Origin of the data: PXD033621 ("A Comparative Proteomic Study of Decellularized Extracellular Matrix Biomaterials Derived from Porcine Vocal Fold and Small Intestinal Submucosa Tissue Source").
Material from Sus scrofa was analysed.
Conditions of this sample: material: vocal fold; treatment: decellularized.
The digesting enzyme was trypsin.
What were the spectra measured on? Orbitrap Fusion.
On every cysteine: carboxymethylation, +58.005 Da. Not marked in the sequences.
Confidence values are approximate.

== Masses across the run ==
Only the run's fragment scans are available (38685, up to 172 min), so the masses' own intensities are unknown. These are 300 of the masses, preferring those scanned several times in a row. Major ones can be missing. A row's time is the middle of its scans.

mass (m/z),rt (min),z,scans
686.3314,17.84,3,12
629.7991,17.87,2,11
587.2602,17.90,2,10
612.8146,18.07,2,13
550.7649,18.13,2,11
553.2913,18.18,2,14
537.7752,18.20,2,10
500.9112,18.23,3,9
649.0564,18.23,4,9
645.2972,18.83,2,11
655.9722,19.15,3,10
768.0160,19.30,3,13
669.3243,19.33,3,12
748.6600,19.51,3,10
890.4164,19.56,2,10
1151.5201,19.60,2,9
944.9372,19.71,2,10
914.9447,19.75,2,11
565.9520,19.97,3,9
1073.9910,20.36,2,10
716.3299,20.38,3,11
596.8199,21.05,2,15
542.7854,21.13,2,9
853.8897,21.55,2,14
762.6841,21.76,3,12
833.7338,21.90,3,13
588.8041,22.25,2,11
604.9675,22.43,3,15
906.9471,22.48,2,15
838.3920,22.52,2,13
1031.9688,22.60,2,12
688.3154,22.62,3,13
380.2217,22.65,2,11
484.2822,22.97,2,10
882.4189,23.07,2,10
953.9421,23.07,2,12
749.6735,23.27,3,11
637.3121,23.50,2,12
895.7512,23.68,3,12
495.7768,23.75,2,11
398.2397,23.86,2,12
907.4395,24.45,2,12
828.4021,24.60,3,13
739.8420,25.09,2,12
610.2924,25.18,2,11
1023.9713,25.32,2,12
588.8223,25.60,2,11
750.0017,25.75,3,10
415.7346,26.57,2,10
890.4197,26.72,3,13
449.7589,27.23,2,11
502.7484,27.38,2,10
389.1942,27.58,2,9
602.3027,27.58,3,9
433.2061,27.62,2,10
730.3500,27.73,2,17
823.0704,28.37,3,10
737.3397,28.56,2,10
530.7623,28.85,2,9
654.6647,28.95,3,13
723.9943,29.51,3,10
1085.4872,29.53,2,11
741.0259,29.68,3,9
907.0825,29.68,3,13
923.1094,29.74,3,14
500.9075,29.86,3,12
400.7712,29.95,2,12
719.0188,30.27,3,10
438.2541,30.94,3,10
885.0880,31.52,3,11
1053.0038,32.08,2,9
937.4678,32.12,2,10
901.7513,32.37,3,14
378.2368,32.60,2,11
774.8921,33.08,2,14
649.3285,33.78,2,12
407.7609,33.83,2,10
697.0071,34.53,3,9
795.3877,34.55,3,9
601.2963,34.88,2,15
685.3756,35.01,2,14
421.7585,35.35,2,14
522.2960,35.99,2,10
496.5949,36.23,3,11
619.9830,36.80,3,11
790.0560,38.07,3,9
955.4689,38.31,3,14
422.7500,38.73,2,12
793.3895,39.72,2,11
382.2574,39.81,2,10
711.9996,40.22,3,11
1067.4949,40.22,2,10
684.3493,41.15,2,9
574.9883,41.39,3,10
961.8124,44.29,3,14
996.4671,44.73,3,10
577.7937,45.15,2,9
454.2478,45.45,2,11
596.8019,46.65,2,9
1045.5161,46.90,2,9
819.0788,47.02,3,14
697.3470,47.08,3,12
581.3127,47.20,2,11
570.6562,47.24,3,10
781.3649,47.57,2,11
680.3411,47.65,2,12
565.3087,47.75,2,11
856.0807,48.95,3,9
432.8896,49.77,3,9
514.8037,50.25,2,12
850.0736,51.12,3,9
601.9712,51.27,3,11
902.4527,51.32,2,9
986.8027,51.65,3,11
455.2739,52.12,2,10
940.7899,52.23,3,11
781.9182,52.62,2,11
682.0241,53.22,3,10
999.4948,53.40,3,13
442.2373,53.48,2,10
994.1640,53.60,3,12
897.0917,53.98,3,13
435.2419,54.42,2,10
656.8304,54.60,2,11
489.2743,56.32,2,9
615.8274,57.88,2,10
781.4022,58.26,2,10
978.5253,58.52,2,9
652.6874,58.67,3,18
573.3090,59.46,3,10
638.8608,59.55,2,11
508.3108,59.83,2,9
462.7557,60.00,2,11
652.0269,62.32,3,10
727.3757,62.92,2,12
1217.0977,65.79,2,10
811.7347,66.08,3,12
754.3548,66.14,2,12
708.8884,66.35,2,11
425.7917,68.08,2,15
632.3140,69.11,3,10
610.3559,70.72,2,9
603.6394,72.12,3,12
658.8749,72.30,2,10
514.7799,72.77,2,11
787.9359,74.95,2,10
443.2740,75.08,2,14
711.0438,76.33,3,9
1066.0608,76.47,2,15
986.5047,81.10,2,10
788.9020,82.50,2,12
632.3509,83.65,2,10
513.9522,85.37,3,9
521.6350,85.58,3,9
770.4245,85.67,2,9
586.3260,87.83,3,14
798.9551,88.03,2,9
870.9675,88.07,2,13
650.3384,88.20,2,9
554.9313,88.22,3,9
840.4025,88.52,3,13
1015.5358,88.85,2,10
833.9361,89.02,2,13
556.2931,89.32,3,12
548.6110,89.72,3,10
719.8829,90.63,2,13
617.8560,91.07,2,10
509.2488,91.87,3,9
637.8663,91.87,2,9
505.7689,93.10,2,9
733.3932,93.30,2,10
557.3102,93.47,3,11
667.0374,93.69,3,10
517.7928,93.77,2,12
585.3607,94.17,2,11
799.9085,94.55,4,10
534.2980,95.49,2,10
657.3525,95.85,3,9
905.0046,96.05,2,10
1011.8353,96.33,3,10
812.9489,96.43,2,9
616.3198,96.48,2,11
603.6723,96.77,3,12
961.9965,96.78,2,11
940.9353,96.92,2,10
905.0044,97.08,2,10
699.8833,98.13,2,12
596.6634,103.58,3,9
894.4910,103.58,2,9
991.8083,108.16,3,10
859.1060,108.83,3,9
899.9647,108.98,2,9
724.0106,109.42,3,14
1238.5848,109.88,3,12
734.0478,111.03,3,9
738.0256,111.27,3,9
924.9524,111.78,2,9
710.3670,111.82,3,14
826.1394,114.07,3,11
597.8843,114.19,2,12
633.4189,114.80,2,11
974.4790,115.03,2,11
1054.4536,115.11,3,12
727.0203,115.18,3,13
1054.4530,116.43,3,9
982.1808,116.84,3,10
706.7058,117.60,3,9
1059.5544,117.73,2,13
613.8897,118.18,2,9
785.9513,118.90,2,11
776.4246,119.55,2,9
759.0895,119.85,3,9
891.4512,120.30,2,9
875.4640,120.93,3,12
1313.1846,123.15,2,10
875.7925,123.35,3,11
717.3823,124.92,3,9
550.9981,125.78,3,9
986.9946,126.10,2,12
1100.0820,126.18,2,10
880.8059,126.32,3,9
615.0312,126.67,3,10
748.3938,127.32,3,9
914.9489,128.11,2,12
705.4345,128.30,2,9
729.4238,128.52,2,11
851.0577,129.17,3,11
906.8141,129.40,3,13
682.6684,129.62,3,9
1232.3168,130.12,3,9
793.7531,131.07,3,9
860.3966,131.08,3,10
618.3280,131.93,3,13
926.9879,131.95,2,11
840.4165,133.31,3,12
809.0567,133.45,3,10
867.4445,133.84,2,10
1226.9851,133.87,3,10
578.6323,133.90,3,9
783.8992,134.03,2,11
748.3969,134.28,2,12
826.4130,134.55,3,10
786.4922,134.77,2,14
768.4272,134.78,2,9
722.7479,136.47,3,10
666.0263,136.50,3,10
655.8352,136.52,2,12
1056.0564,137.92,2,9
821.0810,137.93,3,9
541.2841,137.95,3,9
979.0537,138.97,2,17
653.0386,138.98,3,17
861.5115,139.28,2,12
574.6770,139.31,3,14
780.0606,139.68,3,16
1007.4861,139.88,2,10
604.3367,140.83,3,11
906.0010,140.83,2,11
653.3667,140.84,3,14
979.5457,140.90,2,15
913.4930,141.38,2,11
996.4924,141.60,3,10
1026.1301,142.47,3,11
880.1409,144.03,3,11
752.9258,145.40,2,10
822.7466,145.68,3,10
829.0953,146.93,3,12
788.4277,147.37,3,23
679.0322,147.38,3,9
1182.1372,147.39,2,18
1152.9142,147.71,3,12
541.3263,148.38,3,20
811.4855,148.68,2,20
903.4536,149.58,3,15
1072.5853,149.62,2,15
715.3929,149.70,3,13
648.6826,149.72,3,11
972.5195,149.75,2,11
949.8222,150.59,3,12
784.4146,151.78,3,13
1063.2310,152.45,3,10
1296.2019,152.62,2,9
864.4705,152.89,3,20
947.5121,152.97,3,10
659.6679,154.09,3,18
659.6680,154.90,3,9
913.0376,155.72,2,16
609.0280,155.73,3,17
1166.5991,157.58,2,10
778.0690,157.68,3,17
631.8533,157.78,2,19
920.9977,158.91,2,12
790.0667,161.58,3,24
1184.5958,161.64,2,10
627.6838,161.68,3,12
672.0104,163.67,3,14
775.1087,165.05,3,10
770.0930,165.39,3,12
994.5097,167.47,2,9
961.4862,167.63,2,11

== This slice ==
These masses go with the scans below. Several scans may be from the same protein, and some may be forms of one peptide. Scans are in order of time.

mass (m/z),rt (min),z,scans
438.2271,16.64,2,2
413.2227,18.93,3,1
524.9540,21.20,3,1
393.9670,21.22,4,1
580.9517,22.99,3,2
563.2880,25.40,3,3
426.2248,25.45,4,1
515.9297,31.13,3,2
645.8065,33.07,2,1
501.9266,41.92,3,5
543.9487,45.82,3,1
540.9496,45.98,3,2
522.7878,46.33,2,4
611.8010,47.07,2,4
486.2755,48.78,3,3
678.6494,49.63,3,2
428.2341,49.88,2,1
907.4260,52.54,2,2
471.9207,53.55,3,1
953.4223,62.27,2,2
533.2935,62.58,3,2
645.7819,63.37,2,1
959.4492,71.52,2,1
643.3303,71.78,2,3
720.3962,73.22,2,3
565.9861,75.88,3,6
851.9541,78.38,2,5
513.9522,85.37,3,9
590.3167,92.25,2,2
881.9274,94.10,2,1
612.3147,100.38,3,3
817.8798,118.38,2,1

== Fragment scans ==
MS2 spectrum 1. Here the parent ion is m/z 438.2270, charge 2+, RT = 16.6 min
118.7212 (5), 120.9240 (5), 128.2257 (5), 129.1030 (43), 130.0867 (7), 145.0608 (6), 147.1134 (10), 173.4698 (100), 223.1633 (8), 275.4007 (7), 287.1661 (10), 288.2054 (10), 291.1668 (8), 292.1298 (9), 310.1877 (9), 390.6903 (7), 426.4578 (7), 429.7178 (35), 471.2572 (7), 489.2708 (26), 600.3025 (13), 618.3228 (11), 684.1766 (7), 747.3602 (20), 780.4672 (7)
Peak annotations:
129.1030: y(1)-18
130.0867: y(1)-17
147.1134: y(1)
291.1668: y(3)
429.7178: precursor-17^2+
471.2572: y(5)-18
489.2708: y(5)
600.3025: y(6)-18
747.3602: y(7)
Likeliest peptide: KEEPTSGK (confidence 0.98)
Protein: Myosin-1 (MYH1, Q9TV61) (or a close relative)

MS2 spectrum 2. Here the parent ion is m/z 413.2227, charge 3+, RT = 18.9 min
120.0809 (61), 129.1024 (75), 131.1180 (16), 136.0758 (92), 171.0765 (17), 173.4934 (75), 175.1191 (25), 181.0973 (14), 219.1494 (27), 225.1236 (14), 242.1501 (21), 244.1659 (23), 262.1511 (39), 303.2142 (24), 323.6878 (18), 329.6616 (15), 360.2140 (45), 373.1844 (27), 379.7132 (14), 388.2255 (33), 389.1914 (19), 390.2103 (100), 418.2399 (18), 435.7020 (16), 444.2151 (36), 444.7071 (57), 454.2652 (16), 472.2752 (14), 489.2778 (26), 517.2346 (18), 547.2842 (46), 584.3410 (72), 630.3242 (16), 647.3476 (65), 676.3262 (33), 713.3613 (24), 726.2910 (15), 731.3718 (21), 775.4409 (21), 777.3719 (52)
Peak annotations:
120.0809: immonium F
175.1191: y(1)
262.1511: y(2)
373.1844: y(3)-17
379.7132: y(7)-17^2+
388.2255: y(7)^2+
390.2103: y(3)
489.2778: y(4)
630.3242: b(6)-18
647.3476: y(6)
731.3718: b(7)-18
775.4409: y(7)
Likeliest peptide: ESFVKGTVQSR (confidence 0.99)
Protein: Myosin-1 (MYH1, Q9TV61) (or a close relative)

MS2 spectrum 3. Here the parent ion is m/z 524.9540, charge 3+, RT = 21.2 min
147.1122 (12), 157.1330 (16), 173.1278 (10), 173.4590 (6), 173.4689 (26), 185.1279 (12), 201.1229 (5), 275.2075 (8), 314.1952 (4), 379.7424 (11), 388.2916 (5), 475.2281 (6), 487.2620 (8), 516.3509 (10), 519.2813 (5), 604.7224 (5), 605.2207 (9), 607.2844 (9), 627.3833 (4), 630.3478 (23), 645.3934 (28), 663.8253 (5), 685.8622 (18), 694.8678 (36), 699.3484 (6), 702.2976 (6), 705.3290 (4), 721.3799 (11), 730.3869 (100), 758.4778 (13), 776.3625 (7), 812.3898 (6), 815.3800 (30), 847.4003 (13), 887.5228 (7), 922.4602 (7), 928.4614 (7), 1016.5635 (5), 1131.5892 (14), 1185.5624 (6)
Peak annotations:
147.1122: y(1)
157.1330: a(2)
185.1279: b(2)
275.2075: y(2)
314.1952: y(5)-18^2+
379.7424: y(6)^2+
388.2916: y(3)
487.2620: y(12)^3+
516.3509: y(4)
519.2813: precursor-17^3+
627.3833: y(5)-18
630.3478: y(10)^2+
645.3934: y(5)
685.8622: y(11)-18^2+
694.8678: y(11)^2+
721.3799: y(12)-18^2+
730.3869: y(12)^2+
758.4778: y(6)
815.3800: b(7)
887.5228: y(7)
928.4614: b(8)
1016.5635: y(8)
1131.5892: y(9)
1185.5624: b(10)
Likeliest peptide: IAEKDEEIEQLKK (confidence 0.99)
Protein: a variant or close relative of Myosin-1 (MYH1, Q9TV61)

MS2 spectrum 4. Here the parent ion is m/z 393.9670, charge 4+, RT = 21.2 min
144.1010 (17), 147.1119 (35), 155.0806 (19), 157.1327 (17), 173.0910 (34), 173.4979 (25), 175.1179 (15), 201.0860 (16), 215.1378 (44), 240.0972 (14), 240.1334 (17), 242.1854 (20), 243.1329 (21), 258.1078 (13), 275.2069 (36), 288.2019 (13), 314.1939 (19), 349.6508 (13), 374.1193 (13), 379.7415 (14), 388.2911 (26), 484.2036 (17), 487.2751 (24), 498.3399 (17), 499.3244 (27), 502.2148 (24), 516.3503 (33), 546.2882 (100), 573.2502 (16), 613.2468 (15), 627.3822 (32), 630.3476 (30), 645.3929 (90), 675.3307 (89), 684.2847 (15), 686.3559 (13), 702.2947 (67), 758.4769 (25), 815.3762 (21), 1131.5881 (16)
The same neutral mass as scan 3, in a different charge state and at about the same time. Recurring here: that scan's y(2), y(3), y(4), y(5), y(6), y(6)^2+, y(9) and y(10)^2+.
Peak annotations:
147.1119: y(1)
157.1327: a(2)
275.2069: y(2)
314.1939: y(5)-18^2+
374.1193: int(DEE)
379.7415: y(6)^2+
388.2911: y(3)
498.3399: y(4)-18
499.3244: y(4)-17
502.2148: int(EKDE)
516.3503: y(4)
627.3822: y(5)-18
630.3476: y(10)^2+
645.3929: y(5)
686.3559: y(11)-17^2+
758.4769: y(6)
815.3762: b(7)
1131.5881: y(9)
Likeliest peptide: IAEKDEEIEQLKK (confidence 0.99)
Protein: a variant or close relative of Myosin-1 (MYH1, Q9TV61)

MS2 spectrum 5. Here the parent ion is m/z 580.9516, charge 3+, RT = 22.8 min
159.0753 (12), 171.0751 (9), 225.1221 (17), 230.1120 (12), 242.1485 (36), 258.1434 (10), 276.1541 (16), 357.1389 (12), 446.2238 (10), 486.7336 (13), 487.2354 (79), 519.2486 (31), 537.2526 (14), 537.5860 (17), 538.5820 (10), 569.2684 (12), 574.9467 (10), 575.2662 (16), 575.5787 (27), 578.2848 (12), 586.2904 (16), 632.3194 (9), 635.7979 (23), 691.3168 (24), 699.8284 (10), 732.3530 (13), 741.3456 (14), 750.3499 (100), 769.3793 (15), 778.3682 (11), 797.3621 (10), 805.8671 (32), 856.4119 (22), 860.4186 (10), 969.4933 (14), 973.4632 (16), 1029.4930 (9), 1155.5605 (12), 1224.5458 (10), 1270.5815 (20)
Peak annotations:
225.1221: b(2)-17
230.1120: int(QT)
242.1485: b(2)
258.1434: y(2)-18
276.1541: y(2)
487.2354: y(4)-17
574.9467: precursor-18^3+
575.2662: precursor-17^3+
578.2848: y(10)^2+
632.3194: y(5)
635.7979: y(11)^2+
691.3168: y(12)-17^2+
699.8284: y(12)^2+
741.3456: y(13)-18^2+
750.3499: y(13)^2+
769.3793: y(6)
805.8671: y(14)-17^2+
856.4119: y(7)
969.4933: y(8)
1155.5605: y(10)
1270.5815: y(11)
Likeliest peptide: LQTQN(deam)GELSHQVEEK (confidence 0.99)
Protein: a variant or close relative of Myosin-1 (MYH1, Q9TV61)

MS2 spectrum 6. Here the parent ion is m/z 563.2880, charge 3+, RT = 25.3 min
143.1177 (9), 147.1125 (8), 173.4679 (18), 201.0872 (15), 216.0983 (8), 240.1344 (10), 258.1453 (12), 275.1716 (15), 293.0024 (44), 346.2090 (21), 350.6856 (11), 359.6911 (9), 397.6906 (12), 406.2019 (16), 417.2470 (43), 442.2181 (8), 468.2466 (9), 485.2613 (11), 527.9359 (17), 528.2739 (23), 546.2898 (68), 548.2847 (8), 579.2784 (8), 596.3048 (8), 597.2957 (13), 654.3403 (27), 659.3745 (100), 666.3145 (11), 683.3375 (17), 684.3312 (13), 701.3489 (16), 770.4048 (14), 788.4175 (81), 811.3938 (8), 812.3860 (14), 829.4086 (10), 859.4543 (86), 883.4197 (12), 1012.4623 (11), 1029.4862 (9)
Peak annotations:
147.1125: y(1)
201.0872: int(AE)
216.0983: int(SQ)
240.1344: b(2)-17
258.1453: y(2)-17
275.1716: y(2)
346.2090: y(3)
406.2019: b(7)-18^2+
417.2470: y(4)
468.2466: b(4)-17
528.2739: y(5)-18
546.2898: y(5)
596.3048: b(5)-18
597.2957: b(5)-17
659.3745: y(6)
683.3375: b(6)-18
701.3489: b(6)
770.4048: y(7)-18
788.4175: y(7)
811.3938: b(7)-18
812.3860: b(7)-17
829.4086: b(7)
859.4543: y(8)
883.4197: b(8)-17
1012.4623: b(9)-17
1029.4862: b(9)
Likeliest peptide: QKLDESQAELEAAQK (confidence 0.99)
Protein: a variant or close relative of Myosin-1 (MYH1, Q9TV61)

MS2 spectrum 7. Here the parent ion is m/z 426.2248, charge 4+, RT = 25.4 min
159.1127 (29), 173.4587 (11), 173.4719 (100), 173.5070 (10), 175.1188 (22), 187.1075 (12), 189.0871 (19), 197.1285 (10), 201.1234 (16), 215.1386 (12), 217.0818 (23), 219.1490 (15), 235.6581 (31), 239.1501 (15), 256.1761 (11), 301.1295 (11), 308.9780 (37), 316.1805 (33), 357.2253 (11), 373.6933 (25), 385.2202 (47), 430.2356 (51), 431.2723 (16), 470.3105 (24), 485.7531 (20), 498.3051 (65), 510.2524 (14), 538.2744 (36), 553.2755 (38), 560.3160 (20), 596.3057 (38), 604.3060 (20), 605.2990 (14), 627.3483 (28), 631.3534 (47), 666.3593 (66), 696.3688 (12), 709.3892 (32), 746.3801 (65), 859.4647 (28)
Peak annotations:
175.1188: y(1)
189.0871: int(ES-28)
217.0818: int(ES)
239.1501: b(2)-17
256.1761: b(2)
316.1805: y(5)^2+
357.2253: a(3)
373.6933: y(6)^2+
385.2202: b(3)
430.2356: y(7)^2+
431.2723: y(3)
470.3105: a(4)
485.7531: y(8)-18^2+
498.3051: b(4)
538.2744: y(9)^2+
560.3160: y(4)
627.3483: b(5)
631.3534: y(5)
696.3688: b(6)-18
746.3801: y(6)
859.4647: y(7)
Likeliest peptide: VRELESELDAEQKR (confidence 0.99)
Protein: a variant or close relative of Myosin-1 (MYH1, Q9TV61)

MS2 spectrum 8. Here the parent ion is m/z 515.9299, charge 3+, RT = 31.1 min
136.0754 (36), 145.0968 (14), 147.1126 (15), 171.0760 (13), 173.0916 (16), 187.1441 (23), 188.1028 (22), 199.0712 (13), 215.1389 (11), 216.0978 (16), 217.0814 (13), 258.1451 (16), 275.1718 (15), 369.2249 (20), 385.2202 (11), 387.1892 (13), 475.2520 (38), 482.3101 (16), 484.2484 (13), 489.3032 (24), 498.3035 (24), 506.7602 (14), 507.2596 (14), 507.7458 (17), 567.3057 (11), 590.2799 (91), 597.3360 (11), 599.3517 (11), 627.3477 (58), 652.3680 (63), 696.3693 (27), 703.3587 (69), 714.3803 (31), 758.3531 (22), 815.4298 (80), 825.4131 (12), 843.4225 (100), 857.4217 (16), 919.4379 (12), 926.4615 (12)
Against scan 7, the neutral mass is about 156.10 Da lighter. Recurring here: that scan's b(3), b(4) and b(5). Shifted by that mass: scan 7's y(3) to 275.1718 (y(2) here), y(5) to 475.2520 (y(4) here), y(6) to 590.2799 (y(5) here), y(7) to 703.3587 (y(6) here).
Peak annotations:
147.1126: y(1)
199.0712: int(ES-18)
217.0814: int(ES)
258.1451: y(2)-17
275.1718: y(2)
385.2202: b(3)
387.1892: y(3)-17
475.2520: y(4)
498.3035: b(4)
590.2799: y(5)
599.3517: a(5)
627.3477: b(5)
696.3693: b(6)-18
703.3587: y(6)
714.3803: b(6)
815.4298: a(7)
825.4131: b(7)-18
843.4225: b(7)
919.4379: y(8)
Likeliest peptide: VRELESELDAEQK (confidence 0.99)
Protein: a variant or close relative of Myosin-1 (MYH1, Q9TV61)
Probably mixed in: TAVCDIPPR, 2+, precursor 515.26. Ions: b(2) 173.0916, y(3) 369.2249, y(4) 482.3101, y(5) 597.3360, y(6) 758.3531, y(7) 857.4217

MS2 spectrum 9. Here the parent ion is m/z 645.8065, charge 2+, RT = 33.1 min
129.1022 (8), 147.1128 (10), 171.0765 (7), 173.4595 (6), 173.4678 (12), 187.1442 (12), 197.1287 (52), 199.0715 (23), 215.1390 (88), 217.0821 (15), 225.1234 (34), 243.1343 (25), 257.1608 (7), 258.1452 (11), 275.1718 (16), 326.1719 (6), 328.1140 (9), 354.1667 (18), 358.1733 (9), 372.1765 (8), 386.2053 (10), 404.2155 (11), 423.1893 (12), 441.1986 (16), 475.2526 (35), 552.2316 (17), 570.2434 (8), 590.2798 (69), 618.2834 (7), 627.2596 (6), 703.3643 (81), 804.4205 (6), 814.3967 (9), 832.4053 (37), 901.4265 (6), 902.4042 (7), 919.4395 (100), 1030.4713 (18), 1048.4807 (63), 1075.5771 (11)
Against scan 8, this peptide measures about 255.17 Da lighter. The peaks in common include that scan's y(1), y(2), y(4), y(5), y(6) and y(8). Moved by the same mass: that scan's b(4) to 243.1343 (b(2) here), b(5) to 372.1765 (b(3) here).
Peak annotations:
129.1022: y(1)-18
147.1128: y(1)
199.0715: int(ES-18)
215.1390: a(2)
217.0821: int(ES)
225.1234: b(2)-18
243.1343: b(2)
257.1608: y(2)-18
258.1452: y(2)-17
275.1718: y(2)
354.1667: b(3)-18
372.1765: b(3)
386.2053: y(3)-18
404.2155: y(3)
441.1986: b(4)-18
475.2526: y(4)
570.2434: b(5)-18
590.2798: y(5)
703.3643: y(6)
814.3967: y(7)-18
832.4053: y(7)
901.4265: y(8)-18
902.4042: y(8)-17
919.4395: y(8)
1030.4713: y(9)-18
1048.4807: y(9)
Likeliest peptide: ELESELDAEQK (confidence 0.99)
Protein: a variant or close relative of Myosin-1 (MYH1, Q9TV61)

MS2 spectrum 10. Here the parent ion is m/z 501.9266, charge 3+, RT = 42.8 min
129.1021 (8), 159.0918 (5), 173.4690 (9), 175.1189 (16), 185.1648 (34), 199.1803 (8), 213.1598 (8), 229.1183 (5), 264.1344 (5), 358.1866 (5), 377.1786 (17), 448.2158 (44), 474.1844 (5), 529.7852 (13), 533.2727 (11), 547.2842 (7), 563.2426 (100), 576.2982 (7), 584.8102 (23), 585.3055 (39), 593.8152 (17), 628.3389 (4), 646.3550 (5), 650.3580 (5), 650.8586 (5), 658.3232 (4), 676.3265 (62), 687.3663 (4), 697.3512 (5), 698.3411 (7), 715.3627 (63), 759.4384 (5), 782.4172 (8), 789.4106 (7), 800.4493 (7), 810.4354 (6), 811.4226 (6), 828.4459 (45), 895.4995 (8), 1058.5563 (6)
Peak annotations:
175.1189: y(1)
229.1183: int(LD)
358.1866: b(6)^2+
377.1786: y(3)
448.2158: y(4)
474.1844: int(SEQE)
563.2426: y(5)
676.3265: y(6)
687.3663: a(6)
697.3512: b(6)-18
698.3411: b(6)-17
715.3627: b(6)
789.4106: y(7)
800.4493: a(7)
810.4354: b(7)-18
811.4226: b(7)-17
828.4459: b(7)
Likeliest peptide: KLSEQELLDASDR (confidence 0.99)
Protein: a variant or close relative of Myosin-1 (MYH1, Q9TV61)

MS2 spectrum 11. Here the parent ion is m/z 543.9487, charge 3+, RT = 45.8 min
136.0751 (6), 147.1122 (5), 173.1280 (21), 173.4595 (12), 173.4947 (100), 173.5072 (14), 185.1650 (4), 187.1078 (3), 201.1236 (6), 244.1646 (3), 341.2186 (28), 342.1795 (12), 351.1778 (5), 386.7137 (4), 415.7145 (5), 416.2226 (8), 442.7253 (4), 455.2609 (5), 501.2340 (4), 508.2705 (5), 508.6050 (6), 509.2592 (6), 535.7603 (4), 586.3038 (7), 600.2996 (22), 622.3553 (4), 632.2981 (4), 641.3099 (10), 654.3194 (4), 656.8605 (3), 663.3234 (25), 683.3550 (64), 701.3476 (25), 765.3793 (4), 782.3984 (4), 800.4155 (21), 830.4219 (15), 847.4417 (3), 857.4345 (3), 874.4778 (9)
Peak annotations:
147.1122: y(1)
173.1280: a(2)
201.1236: b(2)
244.1646: y(2)
341.2186: y(3)
342.1795: y(6)^2+
351.1778: b(6)^2+
415.7145: y(7)^2+
455.2609: y(4)
501.2340: int(KEDQ)
586.3038: y(5)
683.3550: y(6)
701.3476: b(6)
782.3984: b(7)-18
800.4155: b(7)
830.4219: y(7)
Likeliest peptide: TVKEDQVFPMNPPK (confidence 0.99)
Protein: Myosin-1 (MYH1, Q9TV61) (or a close relative)

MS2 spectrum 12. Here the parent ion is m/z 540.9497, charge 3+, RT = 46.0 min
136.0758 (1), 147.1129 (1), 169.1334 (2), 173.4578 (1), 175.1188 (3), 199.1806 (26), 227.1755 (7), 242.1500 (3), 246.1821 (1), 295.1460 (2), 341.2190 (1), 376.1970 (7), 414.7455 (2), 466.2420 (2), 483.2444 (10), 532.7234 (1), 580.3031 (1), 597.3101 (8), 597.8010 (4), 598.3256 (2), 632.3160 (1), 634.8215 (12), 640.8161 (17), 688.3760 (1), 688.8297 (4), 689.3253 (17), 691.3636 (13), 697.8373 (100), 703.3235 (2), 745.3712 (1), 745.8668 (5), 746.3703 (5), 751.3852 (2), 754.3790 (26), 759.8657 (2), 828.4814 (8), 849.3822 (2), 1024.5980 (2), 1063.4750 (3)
Peak annotations:
136.0758: immonium Y
175.1188: y(1)
199.1806: a(2)
227.1755: b(2)
341.2190: b(3)
376.1970: y(5)^2+
466.2420: y(3)
483.2444: y(7)^2+
640.8161: y(10)^2+
688.8297: y(11)-18^2+
689.3253: y(11)-17^2+
697.8373: y(11)^2+
745.3712: y(12)-18^2+
745.8668: y(12)-17^2+
746.3703: y(12)-17^2+ iso1
751.3852: y(5)
754.3790: y(12)^2+
849.3822: y(6)-17
1063.4750: y(8)-17
Likeliest peptide: LLNSIDVDREQYR (confidence 0.99)
Protein: a variant or close relative of Myosin-1 (MYH1, Q9TV61)

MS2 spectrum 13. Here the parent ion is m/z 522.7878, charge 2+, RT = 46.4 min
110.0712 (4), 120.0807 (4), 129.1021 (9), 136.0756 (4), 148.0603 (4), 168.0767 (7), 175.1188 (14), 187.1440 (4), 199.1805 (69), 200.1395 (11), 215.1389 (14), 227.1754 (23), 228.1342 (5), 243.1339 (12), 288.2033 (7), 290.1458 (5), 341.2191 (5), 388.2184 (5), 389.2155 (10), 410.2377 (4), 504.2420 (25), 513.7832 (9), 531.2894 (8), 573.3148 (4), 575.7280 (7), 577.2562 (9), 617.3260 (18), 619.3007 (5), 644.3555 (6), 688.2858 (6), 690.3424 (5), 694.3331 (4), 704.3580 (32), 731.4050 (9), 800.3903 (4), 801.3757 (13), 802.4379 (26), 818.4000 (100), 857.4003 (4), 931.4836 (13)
Against scan 12, this peptide measures about 576.27 Da lighter. Recurring here: scan 12's b(2), b(3) and y(1).
Peak annotations:
175.1188: y(1)
199.1805: a(2)
200.1395: int(LN-28)
227.1754: b(2)
228.1342: int(LN)
290.1458: y(2)
341.2191: b(3)
389.2155: y(3)
410.2377: b(4)-18
504.2420: y(4)
513.7832: precursor-18^2+
617.3260: y(5)
704.3580: y(6)
800.3903: y(7)-18
801.3757: y(7)-17
818.4000: y(7)
931.4836: y(8)
Likeliest peptide: LLNSIDVDR (confidence 0.99)
Protein: a variant or close relative of Myosin-1 (MYH1, Q9TV61)

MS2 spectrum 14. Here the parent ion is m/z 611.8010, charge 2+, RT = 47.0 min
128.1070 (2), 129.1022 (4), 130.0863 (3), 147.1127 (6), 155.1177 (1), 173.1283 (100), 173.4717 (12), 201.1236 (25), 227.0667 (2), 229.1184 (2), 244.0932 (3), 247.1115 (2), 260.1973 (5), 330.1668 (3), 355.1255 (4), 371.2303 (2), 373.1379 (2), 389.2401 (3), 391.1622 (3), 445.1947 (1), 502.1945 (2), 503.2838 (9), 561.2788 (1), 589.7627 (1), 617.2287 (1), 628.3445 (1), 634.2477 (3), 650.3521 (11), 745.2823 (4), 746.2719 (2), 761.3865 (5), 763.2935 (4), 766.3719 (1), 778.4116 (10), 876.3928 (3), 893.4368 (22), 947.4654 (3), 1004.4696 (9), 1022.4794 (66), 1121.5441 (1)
Peak annotations:
129.1022: y(1)-18
130.0863: y(1)-17
147.1127: y(1)
173.1283: a(2)
201.1236: b(2)
229.1184: int(VE)
244.0932: int(DQ)
260.1973: y(2)
330.1668: b(3)
355.1255: int(EDQ-18)
371.2303: y(3)-18
373.1379: int(EDQ)
389.2401: y(3)
391.1622: int(DQF)
445.1947: b(4)
503.2838: y(4)
561.2788: y(9)^2+
650.3521: y(5)
761.3865: y(6)-17
778.4116: y(6)
893.4368: y(7)
1004.4696: y(8)-18
1022.4794: y(8)
1121.5441: y(9)
Likeliest peptide: TVEDQFNEIK (confidence 0.99)
Protein: a variant or close relative of Myosin-1 (MYH1, Q9TV61)

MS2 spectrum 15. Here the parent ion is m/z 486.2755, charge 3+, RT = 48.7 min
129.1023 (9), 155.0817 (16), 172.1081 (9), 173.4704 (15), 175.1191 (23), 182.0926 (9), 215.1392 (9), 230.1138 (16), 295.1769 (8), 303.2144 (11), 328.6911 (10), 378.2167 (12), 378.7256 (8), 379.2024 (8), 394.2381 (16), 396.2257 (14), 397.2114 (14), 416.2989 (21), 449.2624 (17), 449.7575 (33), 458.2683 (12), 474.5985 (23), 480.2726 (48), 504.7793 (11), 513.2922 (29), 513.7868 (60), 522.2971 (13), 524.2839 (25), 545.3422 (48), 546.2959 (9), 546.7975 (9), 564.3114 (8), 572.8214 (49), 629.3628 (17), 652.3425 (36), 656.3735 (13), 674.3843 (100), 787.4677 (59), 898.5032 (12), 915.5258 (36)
Peak annotations:
172.1081: a(2)
175.1191: y(1)
182.0926: b(2)-18
215.1392: int(LT)
230.1138: int(TQ)
295.1769: b(3)-18
303.2144: y(2)
328.6911: y(5)-18^2+
394.2381: y(6)^2+
396.2257: b(4)-18
397.2114: b(4)-17
416.2989: y(3)
449.2624: y(7)-18^2+
449.7575: y(7)-17^2+
458.2683: y(7)^2+
480.2726: precursor-18^3+
513.2922: y(8)-18^2+
513.7868: y(8)-17^2+
522.2971: y(8)^2+
524.2839: b(5)-18
545.3422: y(4)
564.3114: y(9)-17^2+
572.8214: y(9)^2+
629.3628: y(10)^2+
652.3425: b(6)-18
656.3735: y(5)-18
674.3843: y(5)
787.4677: y(6)
898.5032: y(7)-17
915.5258: y(7)
Likeliest peptide: QALTQQLEELKR (confidence 0.99)
Protein: a variant or close relative of Myosin-1 (MYH1, Q9TV61)

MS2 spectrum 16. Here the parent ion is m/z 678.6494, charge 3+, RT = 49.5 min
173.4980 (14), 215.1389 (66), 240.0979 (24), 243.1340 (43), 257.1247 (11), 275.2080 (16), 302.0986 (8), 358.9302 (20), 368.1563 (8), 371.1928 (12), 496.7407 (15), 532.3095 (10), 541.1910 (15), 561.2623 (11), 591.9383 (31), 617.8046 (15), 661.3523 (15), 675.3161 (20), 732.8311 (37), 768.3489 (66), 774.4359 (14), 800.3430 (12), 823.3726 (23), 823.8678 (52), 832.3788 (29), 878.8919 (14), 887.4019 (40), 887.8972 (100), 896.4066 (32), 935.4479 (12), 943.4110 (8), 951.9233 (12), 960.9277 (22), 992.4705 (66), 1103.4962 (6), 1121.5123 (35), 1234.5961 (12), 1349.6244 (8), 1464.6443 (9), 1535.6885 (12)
Peak annotations:
215.1389: a(2)
243.1340: b(2)
257.1247: int(QQ)
275.2080: y(2)
302.0986: int(ADD)
371.1928: b(3)
496.7407: y(8)^2+
532.3095: y(4)
561.2623: y(9)^2+
617.8046: y(10)^2+
661.3523: y(5)
675.3161: y(11)^2+
732.8311: y(12)^2+
768.3489: y(13)^2+
774.4359: y(6)
800.3430: b(7)
823.3726: y(14)-18^2+
823.8678: y(14)-17^2+
832.3788: y(14)^2+
887.4019: y(15)-18^2+
887.8972: y(15)-17^2+
896.4066: y(15)^2+
935.4479: y(7)
951.9233: y(16)-18^2+
960.9277: y(16)^2+
992.4705: y(8)
1103.4962: y(9)-18
1121.5123: y(9)
1234.5961: y(10)
1349.6244: y(11)
1464.6443: y(12)
1535.6885: y(13)
Likeliest peptide: LEQQADDLEGCLEQEKK (confidence 0.99)
Protein: a variant or close relative of Myosin-1 (MYH1, Q9TV61)

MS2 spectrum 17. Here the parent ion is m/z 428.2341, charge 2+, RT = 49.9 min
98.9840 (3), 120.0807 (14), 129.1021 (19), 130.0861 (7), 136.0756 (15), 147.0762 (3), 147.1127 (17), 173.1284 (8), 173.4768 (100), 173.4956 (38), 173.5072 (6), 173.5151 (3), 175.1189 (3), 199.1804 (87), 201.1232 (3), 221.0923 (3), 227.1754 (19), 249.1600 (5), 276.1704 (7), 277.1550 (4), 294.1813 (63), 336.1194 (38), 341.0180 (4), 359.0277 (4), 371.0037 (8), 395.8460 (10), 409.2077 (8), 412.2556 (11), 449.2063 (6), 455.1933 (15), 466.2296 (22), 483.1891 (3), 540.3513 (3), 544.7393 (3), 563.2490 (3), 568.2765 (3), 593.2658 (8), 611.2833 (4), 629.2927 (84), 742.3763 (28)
Peak annotations:
120.0807: immonium F
129.1021: y(1)-18
130.0861: y(1)-17
136.0756: immonium Y
147.1127: y(1)
199.1804: a(2)
221.0923: int(YG)
227.1754: b(2)
276.1704: y(2)-18
277.1550: y(2)-17
294.1813: y(2)
336.1194: int(YGD)
409.2077: y(3)
449.2063: y(4)-17
466.2296: y(4)
483.1891: int(YGDF)
611.2833: y(5)-18
629.2927: y(5)
742.3763: y(6)
Likeliest peptide: ILYGDFK (confidence 0.99)
Protein: a variant or close relative of Myosin-1 (MYH1, Q9TV61)

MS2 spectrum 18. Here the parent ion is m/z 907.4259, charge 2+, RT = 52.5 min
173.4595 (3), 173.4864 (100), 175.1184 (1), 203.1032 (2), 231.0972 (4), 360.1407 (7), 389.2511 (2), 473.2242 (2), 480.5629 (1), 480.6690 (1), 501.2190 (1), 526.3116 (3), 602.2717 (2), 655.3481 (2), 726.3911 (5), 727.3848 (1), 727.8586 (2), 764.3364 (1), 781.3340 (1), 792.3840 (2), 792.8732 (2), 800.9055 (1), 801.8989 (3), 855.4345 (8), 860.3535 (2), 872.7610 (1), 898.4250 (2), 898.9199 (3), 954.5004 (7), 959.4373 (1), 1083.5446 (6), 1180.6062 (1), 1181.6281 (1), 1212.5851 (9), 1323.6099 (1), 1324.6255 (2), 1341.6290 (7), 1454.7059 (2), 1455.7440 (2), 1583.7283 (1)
Peak annotations:
175.1184: y(1)
203.1032: a(2)
231.0972: b(2)
360.1407: b(3)
389.2511: y(3)
473.2242: b(4)
501.2190: int(EELE)
526.3116: y(4)
602.2717: b(5)
655.3481: y(5)
726.3911: y(6)
727.8586: y(12)^2+
792.3840: y(13)^2+
855.4345: y(7)
860.3535: b(7)
898.4250: precursor-18^2+
898.9199: precursor-17^2+
954.5004: y(8)
1083.5446: y(9)
1212.5851: y(10)
1323.6099: y(11)-18
1341.6290: y(11)
1454.7059: y(12)
Likeliest peptide: TEELEEEVEAEHTLR (confidence 0.99)
Protein: a variant or close relative of Myosin-1 (MYH1, Q9TV61)

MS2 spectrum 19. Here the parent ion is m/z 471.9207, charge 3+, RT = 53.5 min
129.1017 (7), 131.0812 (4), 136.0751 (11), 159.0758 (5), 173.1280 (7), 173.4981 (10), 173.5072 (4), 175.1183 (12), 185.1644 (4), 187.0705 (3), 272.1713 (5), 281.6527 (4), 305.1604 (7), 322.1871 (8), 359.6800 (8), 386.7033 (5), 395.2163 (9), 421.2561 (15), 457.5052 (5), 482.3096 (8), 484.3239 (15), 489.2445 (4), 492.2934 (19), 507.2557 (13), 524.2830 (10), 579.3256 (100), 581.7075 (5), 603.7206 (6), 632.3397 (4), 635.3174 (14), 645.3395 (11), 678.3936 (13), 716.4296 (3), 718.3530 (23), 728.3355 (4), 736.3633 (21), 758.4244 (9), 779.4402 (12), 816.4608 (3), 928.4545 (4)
Peak annotations:
131.0812: int(SA-28)
159.0758: int(SA)
175.1183: y(1)
281.6527: y(5)-17^2+
305.1604: y(2)-17
322.1871: y(2)
359.6800: b(7)-18^2+
421.2561: y(3)
489.2445: b(5)-18
492.2934: y(4)
507.2557: b(5)
579.3256: y(5)
635.3174: b(6)
678.3936: y(6)
718.3530: b(7)-18
736.3633: b(7)
779.4402: y(7)
Likeliest peptide: KGSSFQTVSAVFR (confidence 0.99)
Protein: a variant or close relative of Myosin-1 (MYH1, Q9TV61)

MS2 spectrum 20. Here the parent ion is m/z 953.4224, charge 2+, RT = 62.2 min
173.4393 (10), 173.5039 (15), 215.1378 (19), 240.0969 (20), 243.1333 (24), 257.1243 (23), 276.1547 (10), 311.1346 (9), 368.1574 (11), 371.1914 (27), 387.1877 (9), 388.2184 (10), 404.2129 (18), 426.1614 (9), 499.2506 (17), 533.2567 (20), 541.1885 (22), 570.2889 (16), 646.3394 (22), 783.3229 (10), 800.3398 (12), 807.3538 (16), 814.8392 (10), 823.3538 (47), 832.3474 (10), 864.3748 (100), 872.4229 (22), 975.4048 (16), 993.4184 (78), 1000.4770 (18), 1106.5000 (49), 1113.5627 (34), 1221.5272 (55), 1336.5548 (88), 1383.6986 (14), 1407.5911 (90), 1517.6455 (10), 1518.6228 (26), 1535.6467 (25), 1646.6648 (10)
Against scan 16, this peptide measures about 128.10 Da lighter. Shared peaks include scan 16's b(2), b(3) and b(7). Moved by the same mass: that scan's y(4) to 404.2129 (y(3) here), y(5) to 533.2567 (y(4) here), y(6) to 646.3394 (y(5) here), y(7) to 807.3538 (y(6) here), y(8) to 864.3748 (y(7) here).
Peak annotations:
215.1378: a(2)
243.1333: b(2)
257.1243: int(QQ)
276.1547: y(2)
371.1914: b(3)
387.1877: y(3)-17
404.2129: y(3)
499.2506: b(4)
533.2567: y(4)
570.2889: b(5)
646.3394: y(5)
800.3398: b(7)
807.3538: y(6)
823.3538: y(14)-18^2+
864.3748: y(7)
975.4048: y(8)-18
993.4184: y(8)
1106.5000: y(9)
1221.5272: y(10)
1336.5548: y(11)
1407.5911: y(12)
1517.6455: y(13)-18
1518.6228: y(13)-17
1535.6467: y(13)
Likeliest peptide: LEQQADDLEGCLEQEK (confidence 0.99)
Protein: a variant or close relative of Myosin-1 (MYH1, Q9TV61)

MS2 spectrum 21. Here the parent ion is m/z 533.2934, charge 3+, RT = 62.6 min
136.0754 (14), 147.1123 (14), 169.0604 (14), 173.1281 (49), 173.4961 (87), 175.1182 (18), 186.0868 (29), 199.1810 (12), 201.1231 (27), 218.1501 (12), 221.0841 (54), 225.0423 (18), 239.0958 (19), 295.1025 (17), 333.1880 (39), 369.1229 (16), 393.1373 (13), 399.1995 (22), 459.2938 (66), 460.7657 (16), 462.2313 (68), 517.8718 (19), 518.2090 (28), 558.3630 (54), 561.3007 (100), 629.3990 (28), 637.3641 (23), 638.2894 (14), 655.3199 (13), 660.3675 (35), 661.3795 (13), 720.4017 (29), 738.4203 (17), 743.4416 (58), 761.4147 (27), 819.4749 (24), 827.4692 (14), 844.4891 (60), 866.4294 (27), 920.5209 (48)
Peak annotations:
147.1123: y(1)
169.0604: b(2)-17
186.0868: b(2)
201.1231: y(2)-17
218.1501: y(2)
399.1995: b(4)
459.2938: y(5)
558.3630: y(6)
629.3990: y(7)
638.2894: b(6)-17
655.3199: b(6)
743.4416: y(8)
827.4692: y(9)-17
844.4891: y(9)
Likeliest peptide: GQNVQQVTNAVGALAK (confidence 0.99)
Protein: a variant or close relative of Myosin-1 (MYH1, Q9TV61)

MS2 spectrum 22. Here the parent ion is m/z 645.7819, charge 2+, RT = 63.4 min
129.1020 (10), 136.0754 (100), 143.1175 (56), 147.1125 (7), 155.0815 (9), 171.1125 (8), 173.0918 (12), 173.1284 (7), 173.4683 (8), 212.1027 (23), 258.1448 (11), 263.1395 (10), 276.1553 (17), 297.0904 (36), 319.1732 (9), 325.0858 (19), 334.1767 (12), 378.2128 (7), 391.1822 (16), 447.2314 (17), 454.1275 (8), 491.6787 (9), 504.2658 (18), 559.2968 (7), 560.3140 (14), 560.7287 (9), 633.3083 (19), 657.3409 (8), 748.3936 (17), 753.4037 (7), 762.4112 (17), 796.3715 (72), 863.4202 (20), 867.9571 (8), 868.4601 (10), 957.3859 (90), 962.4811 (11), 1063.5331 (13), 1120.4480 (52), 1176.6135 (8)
Peak annotations:
129.1020: y(1)-18
136.0754: immonium Y
143.1175: a(2)
147.1125: y(1)
171.1125: b(2)
258.1448: y(2)-18
276.1553: y(2)
297.0904: int(YC-28)
325.0858: int(YC)
334.1767: b(3)
391.1822: y(3)
454.1275: int(CYE)
504.2658: y(4)
560.7287: y(8)^2+
633.3083: y(5)
796.3715: y(6)
957.3859: y(7)
1120.4480: y(8)
Likeliest peptide: GLYCYELDEK (confidence 0.99)
Protein: Vitronectin (VTN, P48819)

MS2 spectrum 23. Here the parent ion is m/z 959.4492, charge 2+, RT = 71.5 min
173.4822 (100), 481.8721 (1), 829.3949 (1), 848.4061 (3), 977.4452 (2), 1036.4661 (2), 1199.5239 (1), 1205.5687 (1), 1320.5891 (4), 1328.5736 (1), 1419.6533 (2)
Peak annotations:
829.3949: y(14)-18^2+
848.4061: y(7)
977.4452: y(8)
1205.5687: y(10)
1320.5891: y(11)
1419.6533: y(12)
Likeliest peptide: LEQQVDDLES(fo)SLEQEK (confidence 0.20); else LEQQVDDLESS(fo)LEQEK (confidence 0.20)
Protein: a variant or close relative of Myosin-1 (MYH1, Q9TV61), if the peptide is right

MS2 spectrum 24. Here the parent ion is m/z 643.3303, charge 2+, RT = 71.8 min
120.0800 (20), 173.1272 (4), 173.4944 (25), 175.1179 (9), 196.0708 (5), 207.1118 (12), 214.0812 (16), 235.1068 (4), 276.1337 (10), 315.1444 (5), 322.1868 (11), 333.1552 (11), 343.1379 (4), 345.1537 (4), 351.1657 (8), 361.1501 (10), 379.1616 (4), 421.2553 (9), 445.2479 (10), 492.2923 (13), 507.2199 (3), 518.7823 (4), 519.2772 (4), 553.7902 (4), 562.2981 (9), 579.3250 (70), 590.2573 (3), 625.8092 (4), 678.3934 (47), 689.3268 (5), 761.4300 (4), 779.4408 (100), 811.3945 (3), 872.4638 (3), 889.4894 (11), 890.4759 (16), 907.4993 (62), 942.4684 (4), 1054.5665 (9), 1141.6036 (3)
Compared with scan 19, the neutral mass is about 128.09 Da lighter. The peaks in common include scan 19's y(1), y(2), y(3), y(4), y(5), y(6) and y(7). Moved by the same mass: scan 19's b(5) to 379.1616 (b(4) here), b(6) to 507.2199 (b(5) here).
Peak annotations:
120.0800: immonium F
175.1179: y(1)
207.1118: int(SF-28)
214.0812: b(3)-18
235.1068: int(SF)
276.1337: int(FQ)
322.1868: y(2)
351.1657: a(4)
361.1501: b(4)-18
379.1616: b(4)
421.2553: y(3)
445.2479: y(8)-18^2+
492.2923: y(4)
507.2199: b(5)
518.7823: y(9)-18^2+
519.2772: y(9)-17^2+
562.2981: y(5)-17
579.3250: y(5)
590.2573: b(6)-18
678.3934: y(6)
689.3268: b(7)-18
761.4300: y(7)-18
779.4408: y(7)
889.4894: y(8)-18
890.4759: y(8)-17
907.4993: y(8)
1054.5665: y(9)
1141.6036: y(10)
Likeliest peptide: GSSFQTVSAVFR (confidence 0.99)
Protein: a variant or close relative of Myosin-1 (MYH1, Q9TV61)

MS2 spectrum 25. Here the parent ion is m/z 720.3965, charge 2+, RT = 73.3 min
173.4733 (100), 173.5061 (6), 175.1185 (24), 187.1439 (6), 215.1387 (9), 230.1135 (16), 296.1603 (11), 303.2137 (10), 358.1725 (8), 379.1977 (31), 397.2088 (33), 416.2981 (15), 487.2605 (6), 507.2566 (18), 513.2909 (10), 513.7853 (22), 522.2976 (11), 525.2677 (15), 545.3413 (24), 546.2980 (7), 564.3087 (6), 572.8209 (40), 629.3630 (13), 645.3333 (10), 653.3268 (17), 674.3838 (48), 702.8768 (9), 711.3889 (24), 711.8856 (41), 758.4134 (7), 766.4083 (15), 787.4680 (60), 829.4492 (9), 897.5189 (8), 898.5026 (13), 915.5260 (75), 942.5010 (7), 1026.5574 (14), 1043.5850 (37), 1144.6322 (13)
Compared with scan 15, this peptide measures about 17.03 Da lighter. The peaks in common include scan 15's y(3), y(4), y(5), y(6), y(7), y(8)^2+, y(9)^2+ and y(10)^2+.
Peak annotations:
175.1185: y(1)
187.1439: int(LT-28)
215.1387: int(LT)
230.1135: int(TQ)
296.1603: b(3)
303.2137: y(2)
358.1725: int(TQQ)
379.1977: b(4)-18
397.2088: b(4)
416.2981: y(3)
507.2566: b(5)-18
513.2909: y(8)-18^2+
513.7853: y(8)-17^2+
522.2976: y(8)^2+
525.2677: b(5)
545.3413: y(4)
564.3087: y(9)-17^2+
572.8209: y(9)^2+
629.3630: y(10)^2+
653.3268: b(6)
674.3838: y(5)
711.3889: precursor-18^2+
711.8856: precursor-17^2+
766.4083: b(7)
787.4680: y(6)
897.5189: y(7)-18
898.5026: y(7)-17
915.5260: y(7)
1026.5574: y(8)-17
1043.5850: y(8)
1144.6322: y(9)
Likeliest peptide: (pyro)-QALTQQLEELKR (confidence 0.99)
Protein: a variant or close relative of Myosin-1 (MYH1, Q9TV61)

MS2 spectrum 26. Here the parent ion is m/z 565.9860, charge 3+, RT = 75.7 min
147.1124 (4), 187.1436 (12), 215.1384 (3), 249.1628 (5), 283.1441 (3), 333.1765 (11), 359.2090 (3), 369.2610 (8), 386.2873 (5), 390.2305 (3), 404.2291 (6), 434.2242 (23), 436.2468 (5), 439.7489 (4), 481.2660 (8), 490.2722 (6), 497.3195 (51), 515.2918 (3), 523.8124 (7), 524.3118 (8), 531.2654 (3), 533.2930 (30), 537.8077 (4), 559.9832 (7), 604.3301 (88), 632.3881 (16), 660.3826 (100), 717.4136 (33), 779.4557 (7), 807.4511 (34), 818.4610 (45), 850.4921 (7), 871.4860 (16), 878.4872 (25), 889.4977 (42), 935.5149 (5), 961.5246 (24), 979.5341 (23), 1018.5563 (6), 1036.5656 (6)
Peak annotations:
147.1124: y(1)
187.1436: int(TI-28)
215.1384: int(TI)
249.1628: b(4)^2+
333.1765: y(3)
359.2090: y(7)^2+
369.2610: b(3)
404.2291: b(6)^2+
434.2242: y(4)
436.2468: y(9)-18^2+
439.7489: b(7)^2+
481.2660: b(8)-18^2+
490.2722: b(8)^2+
497.3195: b(4)
533.2930: y(5)
537.8077: b(9)-18^2+
559.9832: precursor-18^3+
604.3301: y(6)
632.3881: a(5)
660.3826: b(5)
717.4136: y(7)
779.4557: a(6)
807.4511: b(6)
818.4610: y(8)
850.4921: a(7)
871.4860: y(9)-18
878.4872: b(7)
889.4977: y(9)
961.5246: b(8)-18
979.5341: b(8)
1018.5563: y(10)-18
1036.5656: y(10)
Likeliest peptide: RVIQYFATIAVTGEK (confidence 0.99)
Protein: Myosin-1 (MYH1, Q9TV61) (or a close relative)

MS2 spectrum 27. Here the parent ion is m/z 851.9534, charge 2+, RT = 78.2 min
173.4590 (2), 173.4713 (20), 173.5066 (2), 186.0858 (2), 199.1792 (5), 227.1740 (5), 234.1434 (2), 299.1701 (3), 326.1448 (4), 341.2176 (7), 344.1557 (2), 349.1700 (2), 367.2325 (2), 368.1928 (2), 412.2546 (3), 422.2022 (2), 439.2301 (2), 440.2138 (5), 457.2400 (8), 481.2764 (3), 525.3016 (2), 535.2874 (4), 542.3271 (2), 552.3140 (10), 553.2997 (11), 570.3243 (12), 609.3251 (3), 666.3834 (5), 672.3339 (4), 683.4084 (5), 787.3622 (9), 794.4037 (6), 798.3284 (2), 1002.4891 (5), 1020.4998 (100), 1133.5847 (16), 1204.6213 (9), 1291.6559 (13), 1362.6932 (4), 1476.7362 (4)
Peak annotations:
186.0858: int(NA)
199.1792: a(2)
227.1740: b(2)
234.1434: y(2)
299.1701: int(LNA)
341.2176: b(3)
344.1557: int(NASA)
349.1700: y(3)
412.2546: b(4)
481.2764: b(5)-18
542.3271: a(6)
552.3140: b(6)-18
553.2997: b(6)-17
570.3243: b(6)
609.3251: y(5)
666.3834: b(7)-17
672.3339: int(PEGQFI)
683.4084: b(7)
794.4037: y(7)
1002.4891: y(9)-18
1020.4998: y(9)
1133.5847: y(10)
1204.6213: y(11)
1291.6559: y(12)
1362.6932: y(13)
1476.7362: y(14)
Likeliest peptide: ILNASAIPEGQFIDSK (confidence 0.99)
Protein: a variant or close relative of Myosin-1 (MYH1, Q9TV61)

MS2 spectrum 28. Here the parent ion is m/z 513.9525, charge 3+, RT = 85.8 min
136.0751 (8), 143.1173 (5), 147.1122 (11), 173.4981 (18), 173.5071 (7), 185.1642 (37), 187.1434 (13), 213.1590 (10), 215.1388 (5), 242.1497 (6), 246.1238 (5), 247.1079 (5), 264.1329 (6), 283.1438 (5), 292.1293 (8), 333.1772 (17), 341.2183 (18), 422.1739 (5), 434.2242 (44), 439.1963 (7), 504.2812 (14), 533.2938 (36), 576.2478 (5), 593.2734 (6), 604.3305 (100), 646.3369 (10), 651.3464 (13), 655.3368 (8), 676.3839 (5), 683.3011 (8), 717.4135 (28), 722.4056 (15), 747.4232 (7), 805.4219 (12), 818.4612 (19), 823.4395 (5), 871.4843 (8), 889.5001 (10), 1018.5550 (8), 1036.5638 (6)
Compared with scan 26, this peptide measures about 156.10 Da lighter. Shared peaks include that scan's y(3), y(4), y(5), y(6), y(7), y(8), y(9) and y(10). Shifted by that mass: scan 26's b(3) to 213.1590 (b(2) here), b(4) to 341.2183 (b(3) here), b(5) to 504.2812 (b(4) here), b(6) to 651.3464 (b(5) here), b(8) to 823.4395 (b(7) here).
Peak annotations:
136.0751: immonium Y
147.1122: y(1)
185.1642: a(2)
187.1434: int(TI-28)
213.1590: b(2)
215.1388: int(TI)
242.1497: int(IQ)
264.1329: int(QY-28)
292.1293: int(QY)
333.1772: y(3)
341.2183: b(3)
434.2242: y(4)
439.1963: int(QYF)
504.2812: b(4)
533.2938: y(5)
604.3305: y(6)
651.3464: b(5)
655.3368: y(12)-18^2+
717.4135: y(7)
805.4219: b(7)-18
818.4612: y(8)
823.4395: b(7)
871.4843: y(9)-18
889.5001: y(9)
1018.5550: y(10)-18
1036.5638: y(10)
Likeliest peptide: VIQYFATIAVTGEK (confidence 0.99)
Protein: Myosin-1 (MYH1, Q9TV61) (or a close relative)

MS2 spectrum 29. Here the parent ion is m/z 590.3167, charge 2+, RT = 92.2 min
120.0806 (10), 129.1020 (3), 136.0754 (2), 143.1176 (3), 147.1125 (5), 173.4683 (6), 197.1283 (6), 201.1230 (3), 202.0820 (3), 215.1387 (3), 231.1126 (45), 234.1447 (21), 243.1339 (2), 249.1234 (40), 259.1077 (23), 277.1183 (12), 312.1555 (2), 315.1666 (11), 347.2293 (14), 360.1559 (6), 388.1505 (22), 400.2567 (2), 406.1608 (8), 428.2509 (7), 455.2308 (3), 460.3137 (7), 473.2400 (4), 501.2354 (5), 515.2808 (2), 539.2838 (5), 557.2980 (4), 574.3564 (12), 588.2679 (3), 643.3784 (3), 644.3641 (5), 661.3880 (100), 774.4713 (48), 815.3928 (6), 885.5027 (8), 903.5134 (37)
Peak annotations:
120.0806: immonium F
129.1020: y(1)-18
147.1125: y(1)
201.1230: int(IS)
202.0820: int(SN)
215.1387: int(EI-28)
234.1447: y(2)
243.1339: int(EI)
249.1234: a(2)
259.1077: b(2)-18
277.1183: b(2)
315.1666: int(ISN)
347.2293: y(3)
388.1505: b(3)-18
406.1608: b(3)
428.2509: int(ISNL)
460.3137: y(4)
501.2354: b(4)-18
574.3564: y(5)
588.2679: b(5)-18
643.3784: y(6)-18
644.3641: y(6)-17
661.3880: y(6)
774.4713: y(7)
815.3928: b(7)-18
885.5027: y(8)-18
903.5134: y(8)
Likeliest peptide: EFEISNLLSK (confidence 0.99)
Protein: a variant or close relative of Myosin-1 (MYH1, Q9TV61)

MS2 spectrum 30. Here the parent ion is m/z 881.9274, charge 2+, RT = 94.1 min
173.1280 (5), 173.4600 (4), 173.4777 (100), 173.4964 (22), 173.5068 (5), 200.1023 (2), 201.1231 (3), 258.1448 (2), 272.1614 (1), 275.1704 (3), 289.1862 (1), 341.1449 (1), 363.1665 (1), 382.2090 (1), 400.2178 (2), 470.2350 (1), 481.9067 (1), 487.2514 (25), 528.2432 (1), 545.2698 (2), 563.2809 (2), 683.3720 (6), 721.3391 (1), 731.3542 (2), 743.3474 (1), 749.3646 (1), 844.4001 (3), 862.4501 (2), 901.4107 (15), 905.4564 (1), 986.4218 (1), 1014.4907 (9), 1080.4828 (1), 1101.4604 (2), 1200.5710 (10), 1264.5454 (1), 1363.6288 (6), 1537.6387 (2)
Peak annotations:
173.1280: a(2)
200.1023: int(AQ)
201.1231: b(2)
258.1448: y(2)-17
272.1614: b(3)
275.1704: y(2)
341.1449: int(PDQ)
363.1665: int(AQY)
382.2090: b(4)-18
400.2178: b(4)
487.2514: y(4)
545.2698: b(5)-18
563.2809: b(5)
683.3720: y(6)
731.3542: b(6)-18
749.3646: b(6)
844.4001: y(7)
862.4501: b(7)
901.4107: y(8)
1014.4907: y(9)
1080.4828: b(9)
1200.5710: y(10)
1363.6288: y(11)
Likeliest peptide: SIAQYWLGCPVPDQK (confidence 0.99)
Protein: Vitronectin (VTN, P48819)

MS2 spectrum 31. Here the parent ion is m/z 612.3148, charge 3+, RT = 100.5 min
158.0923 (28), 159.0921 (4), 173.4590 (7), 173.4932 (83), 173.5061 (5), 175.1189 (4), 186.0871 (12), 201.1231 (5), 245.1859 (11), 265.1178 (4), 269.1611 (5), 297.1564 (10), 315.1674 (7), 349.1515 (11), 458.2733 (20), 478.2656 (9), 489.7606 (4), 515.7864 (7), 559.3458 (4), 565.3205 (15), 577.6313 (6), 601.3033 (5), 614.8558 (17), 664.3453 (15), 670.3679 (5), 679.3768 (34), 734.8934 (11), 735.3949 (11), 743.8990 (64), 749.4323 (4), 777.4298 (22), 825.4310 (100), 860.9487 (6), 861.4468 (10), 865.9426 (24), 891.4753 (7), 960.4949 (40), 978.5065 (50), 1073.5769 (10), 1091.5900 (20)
Peak annotations:
158.0923: a(2)
175.1189: y(1)
186.0871: b(2)
349.1515: b(3)
458.2733: y(7)^2+
515.7864: y(8)^2+
565.3205: y(9)^2+
614.8558: y(10)^2+
670.3679: y(11)-18^2+
679.3768: y(11)^2+
734.8934: y(12)-18^2+
735.3949: y(12)-18^2+ iso1
743.8990: y(12)^2+
825.4310: y(13)^2+
860.9487: y(14)^2+
861.4468: y(14)^2+ iso1
Likeliest peptide: NAYEEVVDQLETLRR (confidence 0.99)
Protein: a variant or close relative of Myosin-1 (MYH1, Q9TV61)

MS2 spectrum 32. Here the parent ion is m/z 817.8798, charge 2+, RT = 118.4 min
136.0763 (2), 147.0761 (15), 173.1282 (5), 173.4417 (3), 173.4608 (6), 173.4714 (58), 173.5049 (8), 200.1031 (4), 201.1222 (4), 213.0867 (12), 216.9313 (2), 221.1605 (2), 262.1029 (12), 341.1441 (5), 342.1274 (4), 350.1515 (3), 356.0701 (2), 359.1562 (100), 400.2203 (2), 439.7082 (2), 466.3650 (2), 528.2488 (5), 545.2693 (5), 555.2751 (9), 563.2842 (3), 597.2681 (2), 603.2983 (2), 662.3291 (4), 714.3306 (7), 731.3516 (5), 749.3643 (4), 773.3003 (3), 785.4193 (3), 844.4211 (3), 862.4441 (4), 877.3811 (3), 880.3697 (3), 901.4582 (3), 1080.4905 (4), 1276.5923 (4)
Against scan 30, the neutral mass is about 128.10 Da lighter. Recurring here: that scan's b(2), b(4), b(5), b(6), b(7) and b(9). Moved by the same mass: scan 30's y(2) to 147.0761 (y(1) here), y(4) to 359.1562 (y(3) here), y(6) to 555.2751 (y(5) here), y(8) to 773.3003 (y(7) here).
Peak annotations:
136.0763: immonium Y
147.0761: y(1)
173.1282: a(2)
200.1031: int(AQ)
201.1222: b(2)
213.0867: int(PD)
262.1029: y(2)
341.1441: y(3)-18
342.1274: y(3)-17
350.1515: int(YW)
359.1562: y(3)
400.2203: b(4)
545.2693: b(5)-18
555.2751: y(5)
563.2842: b(5)
731.3516: b(6)-18
749.3643: b(6)
773.3003: y(7)
844.4211: b(7)-18
862.4441: b(7)
901.4582: b(8)-18
1080.4905: b(9)
1276.5923: b(11)
Likeliest peptide: SIAQYWLGCPVPDQ (confidence 0.99)
Protein: Vitronectin (VTN, P48819)

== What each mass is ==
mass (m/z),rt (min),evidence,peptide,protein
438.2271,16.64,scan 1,KEEPTSGK,MYH1 (or a close relative)
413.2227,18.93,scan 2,ESFVKGTVQSR,MYH1 (or a close relative)
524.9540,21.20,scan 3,IAEKDEEIEQLKK,a variant or close relative of MYH1
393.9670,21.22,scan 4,IAEKDEEIEQLKK,a variant or close relative of MYH1
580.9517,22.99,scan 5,LQTQN(deam)GELSHQVEEK,a variant or close relative of MYH1
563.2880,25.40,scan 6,QKLDESQAELEAAQK,a variant or close relative of MYH1
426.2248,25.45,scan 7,VRELESELDAEQKR,a variant or close relative of MYH1
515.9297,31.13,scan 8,VRELESELDAEQK,a variant or close relative of MYH1
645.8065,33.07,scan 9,ELESELDAEQK,a variant or close relative of MYH1
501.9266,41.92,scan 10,KLSEQELLDASDR,a variant or close relative of MYH1
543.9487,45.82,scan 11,TVKEDQVFPMNPPK,MYH1 (or a close relative)
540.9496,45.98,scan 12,LLNSIDVDREQYR,a variant or close relative of MYH1
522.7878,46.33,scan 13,LLNSIDVDR,a variant or close relative of MYH1
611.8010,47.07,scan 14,TVEDQFNEIK,a variant or close relative of MYH1
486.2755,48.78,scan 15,QALTQQLEELKR,a variant or close relative of MYH1
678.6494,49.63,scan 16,LEQQADDLEGCLEQEKK,a variant or close relative of MYH1
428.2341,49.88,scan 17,ILYGDFK,a variant or close relative of MYH1
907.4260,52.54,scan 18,TEELEEEVEAEHTLR,a variant or close relative of MYH1
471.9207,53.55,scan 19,KGSSFQTVSAVFR,a variant or close relative of MYH1
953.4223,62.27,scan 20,LEQQADDLEGCLEQEK,a variant or close relative of MYH1
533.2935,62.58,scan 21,GQNVQQVTNAVGALAK,a variant or close relative of MYH1
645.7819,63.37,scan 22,GLYCYELDEK,VTN
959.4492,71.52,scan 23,LEQQVDDLES(fo)SLEQEK (only a guess),"a variant or close relative of MYH1, if the peptide is right"
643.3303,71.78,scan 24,GSSFQTVSAVFR,a variant or close relative of MYH1
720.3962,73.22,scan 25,(pyro)-QALTQQLEELKR,a variant or close relative of MYH1
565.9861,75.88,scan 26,RVIQYFATIAVTGEK,MYH1 (or a close relative)
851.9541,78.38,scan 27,ILNASAIPEGQFIDSK,a variant or close relative of MYH1
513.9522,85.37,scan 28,VIQYFATIAVTGEK,MYH1 (or a close relative)
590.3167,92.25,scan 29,EFEISNLLSK,a variant or close relative of MYH1
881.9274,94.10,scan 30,SIAQYWLGCPVPDQK,VTN
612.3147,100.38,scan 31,NAYEEVVDQLETLRR,a variant or close relative of MYH1
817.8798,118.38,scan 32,SIAQYWLGCPVPDQ,VTN

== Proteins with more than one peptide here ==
- Scans 1, 2, 3, 4, 5, 6, 7, 8, 9, 10, 11, 12, 13, 14, 15, 16, 17, 18, 19, 20, 21, 24, 25, 26, 27, 28, 29 and 31: 26 peptides of Myosin-1 (MYH1, Q9TV61) or of its close relatives. Scan 23 may belong here too.
- Scans 22, 30 and 32: 3 peptides of Vitronectin (VTN, P48819). These scans cover residues 154-163 and 445-459 of its 459 residues.